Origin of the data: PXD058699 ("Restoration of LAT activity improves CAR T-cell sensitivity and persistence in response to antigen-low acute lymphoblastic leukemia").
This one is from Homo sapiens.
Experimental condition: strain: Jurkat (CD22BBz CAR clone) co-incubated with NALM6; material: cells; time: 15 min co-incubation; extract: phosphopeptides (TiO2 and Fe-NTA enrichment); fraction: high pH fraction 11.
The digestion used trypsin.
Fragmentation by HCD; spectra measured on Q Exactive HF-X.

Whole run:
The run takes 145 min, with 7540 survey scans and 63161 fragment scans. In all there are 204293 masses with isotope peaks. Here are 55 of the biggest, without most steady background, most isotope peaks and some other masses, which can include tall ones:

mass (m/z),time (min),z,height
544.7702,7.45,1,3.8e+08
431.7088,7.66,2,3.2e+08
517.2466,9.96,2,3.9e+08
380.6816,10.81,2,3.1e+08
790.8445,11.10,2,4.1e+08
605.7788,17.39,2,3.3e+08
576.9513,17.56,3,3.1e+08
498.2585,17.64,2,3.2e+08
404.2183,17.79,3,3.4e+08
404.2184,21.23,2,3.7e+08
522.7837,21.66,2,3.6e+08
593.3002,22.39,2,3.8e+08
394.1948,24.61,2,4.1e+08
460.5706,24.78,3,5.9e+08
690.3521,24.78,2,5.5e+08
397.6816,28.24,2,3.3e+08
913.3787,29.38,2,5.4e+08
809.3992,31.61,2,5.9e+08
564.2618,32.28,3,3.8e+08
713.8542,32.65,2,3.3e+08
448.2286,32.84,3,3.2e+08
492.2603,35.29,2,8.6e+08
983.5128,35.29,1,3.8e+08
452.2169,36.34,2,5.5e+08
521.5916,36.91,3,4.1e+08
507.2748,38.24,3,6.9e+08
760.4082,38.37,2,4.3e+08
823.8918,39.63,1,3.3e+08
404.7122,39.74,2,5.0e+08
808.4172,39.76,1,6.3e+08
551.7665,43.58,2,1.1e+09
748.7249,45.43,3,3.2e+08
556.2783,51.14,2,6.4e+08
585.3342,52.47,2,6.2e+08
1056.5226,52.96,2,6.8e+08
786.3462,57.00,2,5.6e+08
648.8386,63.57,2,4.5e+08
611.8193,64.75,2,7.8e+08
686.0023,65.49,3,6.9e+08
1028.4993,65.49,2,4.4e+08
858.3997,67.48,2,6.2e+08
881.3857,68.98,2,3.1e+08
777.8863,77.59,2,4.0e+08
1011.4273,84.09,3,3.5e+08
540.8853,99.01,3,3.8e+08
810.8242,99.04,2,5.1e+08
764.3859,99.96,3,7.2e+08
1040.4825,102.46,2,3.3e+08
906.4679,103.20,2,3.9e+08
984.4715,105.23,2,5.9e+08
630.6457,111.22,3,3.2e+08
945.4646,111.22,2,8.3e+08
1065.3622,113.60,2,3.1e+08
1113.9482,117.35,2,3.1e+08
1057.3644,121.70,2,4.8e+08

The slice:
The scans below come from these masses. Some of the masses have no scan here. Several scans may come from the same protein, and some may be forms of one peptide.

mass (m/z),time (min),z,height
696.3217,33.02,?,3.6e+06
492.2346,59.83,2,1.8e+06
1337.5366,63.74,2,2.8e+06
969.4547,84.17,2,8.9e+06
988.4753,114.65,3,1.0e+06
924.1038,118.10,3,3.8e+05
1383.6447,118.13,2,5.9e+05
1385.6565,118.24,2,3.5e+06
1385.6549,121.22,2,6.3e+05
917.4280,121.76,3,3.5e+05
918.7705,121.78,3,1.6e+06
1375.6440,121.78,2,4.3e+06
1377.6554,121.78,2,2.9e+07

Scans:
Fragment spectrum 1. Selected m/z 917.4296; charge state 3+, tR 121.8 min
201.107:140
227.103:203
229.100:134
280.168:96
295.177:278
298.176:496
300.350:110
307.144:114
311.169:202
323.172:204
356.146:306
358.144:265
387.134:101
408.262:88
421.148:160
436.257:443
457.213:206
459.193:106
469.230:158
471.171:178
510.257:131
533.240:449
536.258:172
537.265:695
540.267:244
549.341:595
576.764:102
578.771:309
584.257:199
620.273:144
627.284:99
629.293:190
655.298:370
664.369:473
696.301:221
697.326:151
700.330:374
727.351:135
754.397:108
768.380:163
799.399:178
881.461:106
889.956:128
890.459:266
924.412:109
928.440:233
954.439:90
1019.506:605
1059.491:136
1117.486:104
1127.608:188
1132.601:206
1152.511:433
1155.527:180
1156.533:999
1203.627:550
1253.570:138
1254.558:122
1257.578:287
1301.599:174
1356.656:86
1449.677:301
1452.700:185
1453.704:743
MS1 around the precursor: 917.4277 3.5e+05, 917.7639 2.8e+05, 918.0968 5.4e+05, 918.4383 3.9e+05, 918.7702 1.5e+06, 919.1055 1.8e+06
Assignment: GS(+79.97)PVLLDPEELAPVTPMEVYPEC(+57.02)K
P(correct): 0.99
Protein: Histone-lysine N-methyltransferase 2D (KMT2D, O14686)
Fragment annotation:
307.14  y2+
533.24  y4+
696.30  y5+
924.41  y7+
1152.51  y9+
576.76  y9++
1253.57  y10+
627.28  y10++
1449.68  y12+
421.15  b4+
1117.49  b10+
1301.60  b12+
323.17  b4-H3PO4+
436.26  b5-H3PO4+
549.34  b6-H3PO4+
664.37  b7-H3PO4+
890.46  b9-H3PO4+
1019.51  b10-H3PO4+
1132.60  b11-H3PO4+
1203.63  b12-H3PO4+
280.17  internal PVT-H2O
298.18  internal PVT
356.15  internal PEE
358.14  internal PME
387.13  internal PEC(+57.02)
457.21  internal PMEV
459.19  internal TPME
469.23  internal PEEL
471.17  internal DPEE
540.27  internal PEELA
620.27  internal PMEVY

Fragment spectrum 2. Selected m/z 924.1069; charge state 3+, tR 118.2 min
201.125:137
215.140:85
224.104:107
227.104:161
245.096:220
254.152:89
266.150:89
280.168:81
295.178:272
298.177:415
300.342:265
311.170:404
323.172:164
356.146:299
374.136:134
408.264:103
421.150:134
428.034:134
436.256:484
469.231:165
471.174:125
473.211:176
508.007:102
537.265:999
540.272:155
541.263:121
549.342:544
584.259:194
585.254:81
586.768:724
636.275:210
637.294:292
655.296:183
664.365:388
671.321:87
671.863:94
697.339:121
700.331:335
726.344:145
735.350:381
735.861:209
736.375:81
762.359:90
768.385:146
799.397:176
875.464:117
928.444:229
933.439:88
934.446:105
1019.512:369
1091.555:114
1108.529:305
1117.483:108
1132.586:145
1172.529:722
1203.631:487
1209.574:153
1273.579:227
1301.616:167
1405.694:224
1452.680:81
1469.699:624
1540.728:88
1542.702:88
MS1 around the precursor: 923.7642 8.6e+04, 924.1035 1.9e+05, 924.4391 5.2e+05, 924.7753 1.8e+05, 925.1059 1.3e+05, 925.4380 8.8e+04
Against scan 1, the neutral mass is about 20.03 Da heavier. Shared peaks include scan 1's b4+, b10+ and b12+. Moved by the same mass, divided by the ion's charge: scan 1's y9+ to 1172.53, y9++ to 586.77, y10+ to 1273.58, y10++ to 637.29, y12+ to 1469.70.
Assignment: GS(+79.97)PVLLDPEELAPVTPM(+15.99)EVYPEC(+57.02)K(+4.03)
P(correct): 0.99
Protein: Histone-lysine N-methyltransferase 2D (KMT2D, O14686)
Fragment annotation:
311.17  y2+
537.27  y4+
700.33  y5+
799.40  y6+
928.44  y7+
1172.53  y9+
586.77  y9++
1273.58  y10+
637.29  y10++
1469.70  y12+
735.35  y12++
1540.73  y13+
421.15  b4+
1117.48  b10+
1301.62  b12+
1108.53  y9-CH4SO+
1209.57  y10-CH4SO+
1405.69  y12-CH4SO+
1452.68  y12-NH3+
726.34  y12-H2O++
762.36  y13-NH3++
224.10  b3-H3PO4+
323.17  b4-H3PO4+
436.26  b5-H3PO4+
549.34  b6-H3PO4+
664.37  b7-H3PO4+
1019.51  b10-H3PO4+
1132.59  b11-H3PO4+
1203.63  b12-H3PO4+
201.13  internal VT
227.10  internal PE
245.10  internal PM(+15.99)
280.17  internal PVT-H2O
298.18  internal PVT
356.15  internal PEE
374.14  internal PM(+15.99)E
469.23  internal PEEL
471.17  internal DPEE
473.21  internal PM(+15.99)EV
636.28  internal PM(+15.99)EVY

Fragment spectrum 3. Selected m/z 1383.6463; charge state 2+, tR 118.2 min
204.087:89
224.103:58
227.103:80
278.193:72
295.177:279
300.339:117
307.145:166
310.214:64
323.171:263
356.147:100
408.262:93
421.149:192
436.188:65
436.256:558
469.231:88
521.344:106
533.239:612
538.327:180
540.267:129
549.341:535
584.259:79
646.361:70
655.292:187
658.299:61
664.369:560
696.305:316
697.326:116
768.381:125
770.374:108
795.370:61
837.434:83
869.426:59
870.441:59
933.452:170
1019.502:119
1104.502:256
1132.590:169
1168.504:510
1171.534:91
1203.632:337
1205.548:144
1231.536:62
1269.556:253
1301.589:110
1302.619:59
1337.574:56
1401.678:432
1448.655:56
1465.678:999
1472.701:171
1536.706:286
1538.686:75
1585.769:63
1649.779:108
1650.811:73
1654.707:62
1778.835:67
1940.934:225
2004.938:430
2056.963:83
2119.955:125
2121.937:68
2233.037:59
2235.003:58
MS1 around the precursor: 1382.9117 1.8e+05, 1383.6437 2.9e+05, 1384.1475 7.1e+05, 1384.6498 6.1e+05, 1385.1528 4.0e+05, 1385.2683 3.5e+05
Against scan 2, this peptide measures about 4.02 Da lighter. Shared peaks include that scan's b4+ and b12+. Shifted by that mass: that scan's y2+ to 307.15, y4+ to 533.24, y5+ to 696.31, y6+ to 795.37, y9+ to 1168.50.
Assignment: GS(+79.97)PVLLDPEELAPVTPM(+15.99)EVYPEC(+57.02)K
P(correct): 0.99
Protein: Histone-lysine N-methyltransferase 2D (KMT2D, O14686)
Fragment annotation:
307.15  y2+
436.19  y3+
533.24  y4+
696.31  y5+
795.37  y6+
1168.50  y9+
1269.56  y10+
1465.68  y12+
1536.71  y13+
1649.78  y14+
1778.84  y15+
2004.94  y17+
2119.96  y18+
2233.04  y19+
421.15  b4+
1301.59  b12+
1104.50  y9-CH4SO+
1205.55  y10-CH4SO+
1401.68  y12-CH4SO+
1448.66  y12-NH3+
1940.93  y17-CH4SO+
224.10  b3-H3PO4+
323.17  b4-H3PO4+
436.26  b5-H3PO4+
549.34  b6-H3PO4+
664.37  b7-H3PO4+
1019.50  b10-H3PO4+
1132.59  b11-H3PO4+
1203.63  b12-H3PO4+
227.10  internal PE
310.21  internal PVL
356.15  internal PEE
469.23  internal PEEL
538.33  internal PVLLD
540.27  internal PEELA

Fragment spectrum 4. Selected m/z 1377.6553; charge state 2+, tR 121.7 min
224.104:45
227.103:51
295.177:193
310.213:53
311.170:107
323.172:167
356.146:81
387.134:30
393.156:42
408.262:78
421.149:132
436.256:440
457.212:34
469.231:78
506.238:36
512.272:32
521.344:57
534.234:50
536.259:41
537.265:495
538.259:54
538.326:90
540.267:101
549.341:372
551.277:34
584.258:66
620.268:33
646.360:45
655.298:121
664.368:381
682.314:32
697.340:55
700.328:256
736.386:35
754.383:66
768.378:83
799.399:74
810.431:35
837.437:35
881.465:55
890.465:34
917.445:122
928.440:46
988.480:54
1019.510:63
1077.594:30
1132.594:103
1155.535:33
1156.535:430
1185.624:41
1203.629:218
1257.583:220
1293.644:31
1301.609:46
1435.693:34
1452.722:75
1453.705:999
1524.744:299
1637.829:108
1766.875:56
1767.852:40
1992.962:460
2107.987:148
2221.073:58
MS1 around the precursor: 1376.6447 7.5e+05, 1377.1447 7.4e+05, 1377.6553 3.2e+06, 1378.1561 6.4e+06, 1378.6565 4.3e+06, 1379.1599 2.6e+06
Relative to scan 1, the neutral mass is about 4.03 Da heavier. Recurring here: that scan's b4+ and b12+. Moved by the same mass: scan 1's y2+ to 311.17, y4+ to 537.27, y5+ to 700.33, y7+ to 928.44, y9+ to 1156.54.
Assignment: GS(+79.97)PVLLDPEELAPVTPMEVYPEC(+57.02)K(+4.03)
P(correct): 0.99
Protein: Histone-lysine N-methyltransferase 2D (KMT2D, O14686)
Fragment annotation:
311.17  y2+
537.27  y4+
700.33  y5+
799.40  y6+
928.44  y7+
1156.54  y9+
1257.58  y10+
1453.71  y12+
1524.74  y13+
1637.83  y14+
1766.88  y15+
1992.96  y17+
2107.99  y18+
2221.07  y19+
421.15  b4+
534.23  b5+
1301.61  b12+
682.31  y5-H2O+
1435.69  y12-H2O+
988.48  y17-NH3++
224.10  b3-H3PO4+
323.17  b4-H3PO4+
436.26  b5-H3PO4+
549.34  b6-H3PO4+
664.37  b7-H3PO4+
890.47  b9-H3PO4+
1019.51  b10-H3PO4+
1132.59  b11-H3PO4+
1203.63  b12-H3PO4+
393.16  a4+
506.24  a5+
227.10  internal PE
310.21  internal PVL
356.15  internal PEE
387.13  internal PEC(+57.02)
457.21  internal PMEV
469.23  internal PEEL
538.33  internal PVLLD
540.27  internal PEELA

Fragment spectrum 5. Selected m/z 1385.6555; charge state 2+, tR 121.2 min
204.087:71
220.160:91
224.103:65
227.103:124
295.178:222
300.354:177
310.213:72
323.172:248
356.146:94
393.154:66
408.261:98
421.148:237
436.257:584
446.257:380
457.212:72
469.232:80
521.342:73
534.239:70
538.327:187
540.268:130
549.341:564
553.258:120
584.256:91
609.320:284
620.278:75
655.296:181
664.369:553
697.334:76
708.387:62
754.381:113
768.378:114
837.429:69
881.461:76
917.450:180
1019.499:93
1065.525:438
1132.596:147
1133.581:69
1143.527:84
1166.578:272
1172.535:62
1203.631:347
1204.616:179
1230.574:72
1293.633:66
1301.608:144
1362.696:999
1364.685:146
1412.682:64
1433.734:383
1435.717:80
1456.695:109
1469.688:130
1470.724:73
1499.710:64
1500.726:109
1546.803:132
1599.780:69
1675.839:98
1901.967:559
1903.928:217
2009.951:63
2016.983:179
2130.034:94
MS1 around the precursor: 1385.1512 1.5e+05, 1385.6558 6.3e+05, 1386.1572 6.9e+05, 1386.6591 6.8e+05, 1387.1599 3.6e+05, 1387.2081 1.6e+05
The same neutral mass as scan 2, at another charge, but 3 min later. Shared peaks include scan 2's b4+, b12+, y9+ and y12+.
Assignment: GS(+79.97)PVLLDPEELAPVTPM(+15.99)EVYPEC(+57.02)K(+4.03)
P(correct): 0.90
Protein: Histone-lysine N-methyltransferase 2D (KMT2D, O14686)
Fragment annotation:
1172.54  y9+
1469.69  y12+
421.15  b4+
534.24  b5+
1230.57  b11+
1301.61  b12+
1166.58  y20-H2O++
224.10  b3-H3PO4+
323.17  b4-H3PO4+
436.26  b5-H3PO4+
549.34  b6-H3PO4+
664.37  b7-H3PO4+
1019.50  b10-H3PO4+
1132.60  b11-H3PO4+
1203.63  b12-H3PO4+
393.15  a4+
310.21  internal PVL
356.15  internal PEE
469.23  internal PEEL
538.33  internal PVLLD
540.27  internal PEELA

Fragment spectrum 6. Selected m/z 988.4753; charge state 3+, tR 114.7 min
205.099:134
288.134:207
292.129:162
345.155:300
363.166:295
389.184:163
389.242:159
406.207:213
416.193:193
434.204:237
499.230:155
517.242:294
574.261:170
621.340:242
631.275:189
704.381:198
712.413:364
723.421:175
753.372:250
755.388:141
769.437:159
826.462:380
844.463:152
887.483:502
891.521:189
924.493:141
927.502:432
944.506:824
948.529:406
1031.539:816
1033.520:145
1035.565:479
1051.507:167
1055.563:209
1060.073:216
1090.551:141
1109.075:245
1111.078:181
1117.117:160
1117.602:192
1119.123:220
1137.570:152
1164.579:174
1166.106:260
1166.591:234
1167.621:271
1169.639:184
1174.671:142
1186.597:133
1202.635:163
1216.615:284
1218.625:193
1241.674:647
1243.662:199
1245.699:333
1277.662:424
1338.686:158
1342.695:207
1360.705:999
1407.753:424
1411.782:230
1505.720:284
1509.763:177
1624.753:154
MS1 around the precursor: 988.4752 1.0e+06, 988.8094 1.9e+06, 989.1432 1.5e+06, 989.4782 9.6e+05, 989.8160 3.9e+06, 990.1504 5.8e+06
Assignment: ASFGATGGPPAHLLT(+79.97)PS(+79.97)PLSGPGGSSLLEK
P(correct): 0.90
Protein: Histone-lysine N-methyltransferase 2D (KMT2D, O14686)
Fragment annotation:
389.24  y3+
887.48  y9+
944.51  y10+
1031.54  y11+
1241.67  y13+
621.34  y13++
1505.72  y15+
753.37  y15++
363.17  b4+
434.20  b5+
1164.58  b13+
1277.66  b14+
1407.75  y15-H3PO4+
704.38  y15-H3PO4++
1109.08  y22-H3PO4++
1137.57  y23-H3PO4++
1216.62  y25-H3PO4++
288.13  b3-H2O+
345.16  b4-H2O+
416.19  b5-H2O+
517.24  b6-H2O+
574.26  b7-H2O+
1360.71  b15-H3PO4+
1624.75  b17-H3PO4+
406.21  a5+
205.10  internal FG
292.13  internal SFG

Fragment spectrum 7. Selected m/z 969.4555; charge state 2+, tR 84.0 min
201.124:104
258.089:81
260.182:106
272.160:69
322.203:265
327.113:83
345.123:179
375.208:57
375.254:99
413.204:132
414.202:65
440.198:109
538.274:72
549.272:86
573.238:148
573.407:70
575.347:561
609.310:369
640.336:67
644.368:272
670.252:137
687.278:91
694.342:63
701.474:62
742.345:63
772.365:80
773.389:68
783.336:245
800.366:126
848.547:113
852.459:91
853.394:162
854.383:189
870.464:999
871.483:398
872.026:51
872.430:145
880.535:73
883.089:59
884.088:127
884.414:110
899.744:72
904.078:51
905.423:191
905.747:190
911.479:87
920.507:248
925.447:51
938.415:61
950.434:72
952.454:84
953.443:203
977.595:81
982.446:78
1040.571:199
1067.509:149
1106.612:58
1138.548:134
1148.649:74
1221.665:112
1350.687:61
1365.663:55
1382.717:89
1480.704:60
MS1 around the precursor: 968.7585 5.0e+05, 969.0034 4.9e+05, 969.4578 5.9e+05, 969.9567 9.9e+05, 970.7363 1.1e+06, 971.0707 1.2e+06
Assignment: C(+57.02)PSLDNLAVPES(+79.97)PGVGGGK(+4.03)
P(correct): 0.99
Protein: Histone-lysine N-methyltransferase 2D (KMT2D, O14686)
Fragment annotation:
322.20  y4+
575.35  y7+
742.35  y8+
1138.55  y12+
1365.66  y14+
1480.70  y15+
258.09  b2+
345.12  b3+
573.24  b5+
687.28  b6+
800.37  b7+
644.37  y8-H3PO4+
870.46  y10-H3PO4+
950.43  y10-H2O+
1040.57  y12-H3PO4+
1382.72  y15-H3PO4+
327.11  b3-H2O+
440.20  b4-H2O+
670.25  b6-NH3+
783.34  b7-NH3+
853.39  b8-H2O+
854.38  b8-NH3+
952.45  b9-H2O+
953.44  b9-NH3+
772.37  a7+
201.12  internal SL
413.20  internal PSLD
414.20  internal DNLA
640.34  internal PSLDNL

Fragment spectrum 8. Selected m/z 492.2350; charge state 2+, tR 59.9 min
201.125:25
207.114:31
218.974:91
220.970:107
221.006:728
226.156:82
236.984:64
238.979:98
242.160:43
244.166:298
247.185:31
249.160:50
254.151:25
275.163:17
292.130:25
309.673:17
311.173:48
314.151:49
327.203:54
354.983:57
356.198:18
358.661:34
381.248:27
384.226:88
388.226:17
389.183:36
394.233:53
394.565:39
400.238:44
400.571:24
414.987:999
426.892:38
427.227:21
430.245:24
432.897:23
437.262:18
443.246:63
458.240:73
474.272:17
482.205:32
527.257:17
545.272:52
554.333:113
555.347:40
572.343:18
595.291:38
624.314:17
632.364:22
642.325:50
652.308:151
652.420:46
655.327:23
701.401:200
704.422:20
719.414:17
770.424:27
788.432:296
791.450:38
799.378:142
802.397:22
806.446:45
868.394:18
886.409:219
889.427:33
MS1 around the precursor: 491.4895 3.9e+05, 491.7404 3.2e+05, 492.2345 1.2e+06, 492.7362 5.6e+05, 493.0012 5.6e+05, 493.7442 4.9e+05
Assignment: PSFGLGT(+79.97)PK
P(correct): 0.99
Protein: Histone-lysine N-methyltransferase 2D (KMT2D, O14686)
Fragment annotation:
244.17  y2+
482.21  y4+
595.29  y5+
652.31  y6+
799.38  y7+
886.41  y8+
389.18  b4+
226.16  y2-H2O+
327.20  y3-H3PO4+
384.23  y4-H3PO4+
249.16  y5-H3PO4++
554.33  y6-H3PO4+
701.40  y7-H3PO4+
788.43  y8-H3PO4+
868.39  y8-H2O+
314.15  b3-H2O+
642.33  b7-H3PO4+
443.25  precursor-H3PO4++
292.13  internal SFG

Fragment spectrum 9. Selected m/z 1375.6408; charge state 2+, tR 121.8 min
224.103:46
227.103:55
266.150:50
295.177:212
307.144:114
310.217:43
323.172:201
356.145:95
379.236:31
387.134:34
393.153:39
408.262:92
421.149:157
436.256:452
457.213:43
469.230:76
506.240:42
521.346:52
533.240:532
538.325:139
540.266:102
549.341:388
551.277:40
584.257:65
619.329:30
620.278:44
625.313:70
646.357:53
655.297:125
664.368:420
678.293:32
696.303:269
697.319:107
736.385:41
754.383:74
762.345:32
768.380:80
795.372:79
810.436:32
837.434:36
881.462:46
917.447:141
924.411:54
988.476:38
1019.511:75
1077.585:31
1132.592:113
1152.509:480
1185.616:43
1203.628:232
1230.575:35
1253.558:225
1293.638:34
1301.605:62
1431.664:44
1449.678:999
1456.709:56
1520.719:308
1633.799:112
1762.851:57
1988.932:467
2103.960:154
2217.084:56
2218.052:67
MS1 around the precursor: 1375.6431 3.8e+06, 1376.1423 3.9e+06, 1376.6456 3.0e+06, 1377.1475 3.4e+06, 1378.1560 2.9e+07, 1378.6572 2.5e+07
Same neutral mass as scan 1, at another charge and at about the same time. The peaks in common include that scan's b12+, y2+, y4+, y5+, y7+, y9+, y10+ and y12+.
Assignment: GS(+79.97)PVLLDPEELAPVTPMEVYPEC(+57.02)K
P(correct): 0.99
Protein: Histone-lysine N-methyltransferase 2D (KMT2D, O14686)
Fragment annotation:
307.14  y2+
533.24  y4+
696.30  y5+
795.37  y6+
924.41  y7+
1152.51  y9+
1253.56  y10+
1449.68  y12+
1520.72  y13+
1633.80  y14+
1762.85  y15+
1988.93  y17+
2103.96  y18+
421.15  b4+
762.35  b7+
1230.58  b11+
1301.61  b12+
2218.05  b20+
678.29  y5-H2O+
1431.66  y12-H2O+
224.10  b3-H3PO4+
323.17  b4-H3PO4+
436.26  b5-H3PO4+
549.34  b6-H3PO4+
664.37  b7-H3PO4+
1019.51  b10-H3PO4+
1132.59  b11-H3PO4+
1203.63  b12-H3PO4+
393.15  a4+
227.10  internal PE
356.15  internal PEE
387.13  internal PEC(+57.02)
457.21  internal PMEV
469.23  internal PEEL
538.33  internal PVLLD
540.27  internal PEELA
620.28  internal PMEVY

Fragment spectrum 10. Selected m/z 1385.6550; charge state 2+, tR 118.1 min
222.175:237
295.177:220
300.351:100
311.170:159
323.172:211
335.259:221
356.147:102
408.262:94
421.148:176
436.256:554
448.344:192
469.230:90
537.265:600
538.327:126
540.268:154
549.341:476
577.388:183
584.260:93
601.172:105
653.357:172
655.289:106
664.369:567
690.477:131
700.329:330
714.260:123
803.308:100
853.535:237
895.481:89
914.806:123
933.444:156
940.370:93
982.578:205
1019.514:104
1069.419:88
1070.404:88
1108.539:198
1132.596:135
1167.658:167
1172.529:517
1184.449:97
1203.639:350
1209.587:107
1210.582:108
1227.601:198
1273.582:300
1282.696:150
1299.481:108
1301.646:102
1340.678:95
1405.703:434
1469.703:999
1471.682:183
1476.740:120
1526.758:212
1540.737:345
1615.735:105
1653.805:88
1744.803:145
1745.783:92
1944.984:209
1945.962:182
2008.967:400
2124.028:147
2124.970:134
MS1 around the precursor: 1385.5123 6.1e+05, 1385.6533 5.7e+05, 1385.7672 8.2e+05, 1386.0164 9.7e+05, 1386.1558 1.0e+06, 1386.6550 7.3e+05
Same precursor as scan 5, but 3 min earlier. The peaks in common include scan 5's b4+, y9+ and y12+.
Assignment: GS(+79.97)PVLLDPEELAPVTPM(+15.99)EVYPEC(+57.02)K(+4.03)
P(correct): 0.99
Protein: Histone-lysine N-methyltransferase 2D (KMT2D, O14686)
Fragment annotation:
311.17  y2+
537.27  y4+
700.33  y5+
1172.53  y9+
1273.58  y10+
1469.70  y12+
1540.74  y13+
1653.81  y14+
2008.97  y17+
421.15  b4+
1108.54  y9-CH4SO+
1209.59  y10-CH4SO+
1405.70  y12-CH4SO+
1476.74  y13-CH4SO+
323.17  b4-H3PO4+
436.26  b5-H3PO4+
549.34  b6-H3PO4+
664.37  b7-H3PO4+
1019.51  b10-H3PO4+
1132.60  b11-H3PO4+
1203.64  b12-H3PO4+
356.15  internal PEE
469.23  internal PEEL
538.33  internal PVLLD
540.27  internal PEELA
1210.58  y10-CH4SO+ iso1

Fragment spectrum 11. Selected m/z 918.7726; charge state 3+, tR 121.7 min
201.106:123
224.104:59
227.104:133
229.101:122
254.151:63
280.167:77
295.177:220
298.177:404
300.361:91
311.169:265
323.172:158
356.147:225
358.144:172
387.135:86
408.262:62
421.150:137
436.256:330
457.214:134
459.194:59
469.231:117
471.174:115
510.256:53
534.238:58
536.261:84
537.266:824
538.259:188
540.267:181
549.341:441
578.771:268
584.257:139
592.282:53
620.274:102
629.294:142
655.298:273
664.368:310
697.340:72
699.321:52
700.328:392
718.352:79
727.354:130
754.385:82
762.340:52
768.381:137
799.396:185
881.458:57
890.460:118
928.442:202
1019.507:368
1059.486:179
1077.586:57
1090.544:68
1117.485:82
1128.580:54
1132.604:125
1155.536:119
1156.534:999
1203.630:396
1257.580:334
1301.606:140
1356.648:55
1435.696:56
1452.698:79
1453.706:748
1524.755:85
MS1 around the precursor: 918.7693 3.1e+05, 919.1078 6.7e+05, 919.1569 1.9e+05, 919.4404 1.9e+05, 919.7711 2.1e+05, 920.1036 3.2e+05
The same neutral mass as scan 4, at another charge and at about the same time. Recurring here: that scan's y4+, y5+, y6+, y7+, y9+, y10+, y12+ and y13+.
Assignment: GS(+79.97)PVLLDPEELAPVTPMEVYPEC(+57.02)K(+4.03)
P(correct): 0.99
Protein: Histone-lysine N-methyltransferase 2D (KMT2D, O14686)
Fragment annotation:
311.17  y2+
537.27  y4+
700.33  y5+
799.40  y6+
928.44  y7+
1059.49  y8+
1156.53  y9+
578.77  y9++
1257.58  y10+
629.29  y10++
1356.65  y11+
1453.71  y12+
727.35  y12++
1524.76  y13+
421.15  b4+
534.24  b5+
762.34  b7+
1117.49  b10+
1301.61  b12+
1435.70  y12-H2O+
718.35  y12-H2O++
224.10  b3-H3PO4+
323.17  b4-H3PO4+
436.26  b5-H3PO4+
549.34  b6-H3PO4+
664.37  b7-H3PO4+
890.46  b9-H3PO4+
1019.51  b10-H3PO4+
1203.63  b12-H3PO4+
201.11  internal PM-CO
227.10  internal PE
229.10  internal PM
280.17  internal PVT-H2O
298.18  internal PVT
356.15  internal PEE
358.14  internal PME
387.14  internal PEC(+57.02)
457.21  internal PMEV
459.19  internal TPME
469.23  internal PEEL
471.17  internal DPEE
540.27  internal PEELA
620.27  internal PMEVY

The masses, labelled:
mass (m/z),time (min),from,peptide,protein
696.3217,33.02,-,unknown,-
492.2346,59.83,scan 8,PSFGLGT(+79.97)PK,KMT2D
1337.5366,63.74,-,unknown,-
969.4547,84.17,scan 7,C(+57.02)PSLDNLAVPES(+79.97)PGVGGGK(+4.03),KMT2D
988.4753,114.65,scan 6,ASFGATGGPPAHLLT(+79.97)PS(+79.97)PLSGPGGSSLLEK,KMT2D
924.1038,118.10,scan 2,GS(+79.97)PVLLDPEELAPVTPM(+15.99)EVYPEC(+57.02)K(+4.03),KMT2D
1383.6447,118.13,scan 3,GS(+79.97)PVLLDPEELAPVTPM(+15.99)EVYPEC(+57.02)K,KMT2D
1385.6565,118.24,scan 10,GS(+79.97)PVLLDPEELAPVTPM(+15.99)EVYPEC(+57.02)K(+4.03),KMT2D
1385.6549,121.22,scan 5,GS(+79.97)PVLLDPEELAPVTPM(+15.99)EVYPEC(+57.02)K(+4.03),KMT2D
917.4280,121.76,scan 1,GS(+79.97)PVLLDPEELAPVTPMEVYPEC(+57.02)K,KMT2D
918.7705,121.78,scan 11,GS(+79.97)PVLLDPEELAPVTPMEVYPEC(+57.02)K(+4.03),KMT2D
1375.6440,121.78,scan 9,GS(+79.97)PVLLDPEELAPVTPMEVYPEC(+57.02)K,KMT2D
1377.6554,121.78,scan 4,GS(+79.97)PVLLDPEELAPVTPMEVYPEC(+57.02)K(+4.03),KMT2D

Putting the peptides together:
- Scans 1, 2, 3, 4, 5, 6, 7, 8, 9, 10 and 11: 4 peptides of Histone-lysine N-methyltransferase 2D (KMT2D, O14686). These scans cover residues 1150-1173, 1797-1805, 2249-2267 and 3183-3212 of its 5537 residues.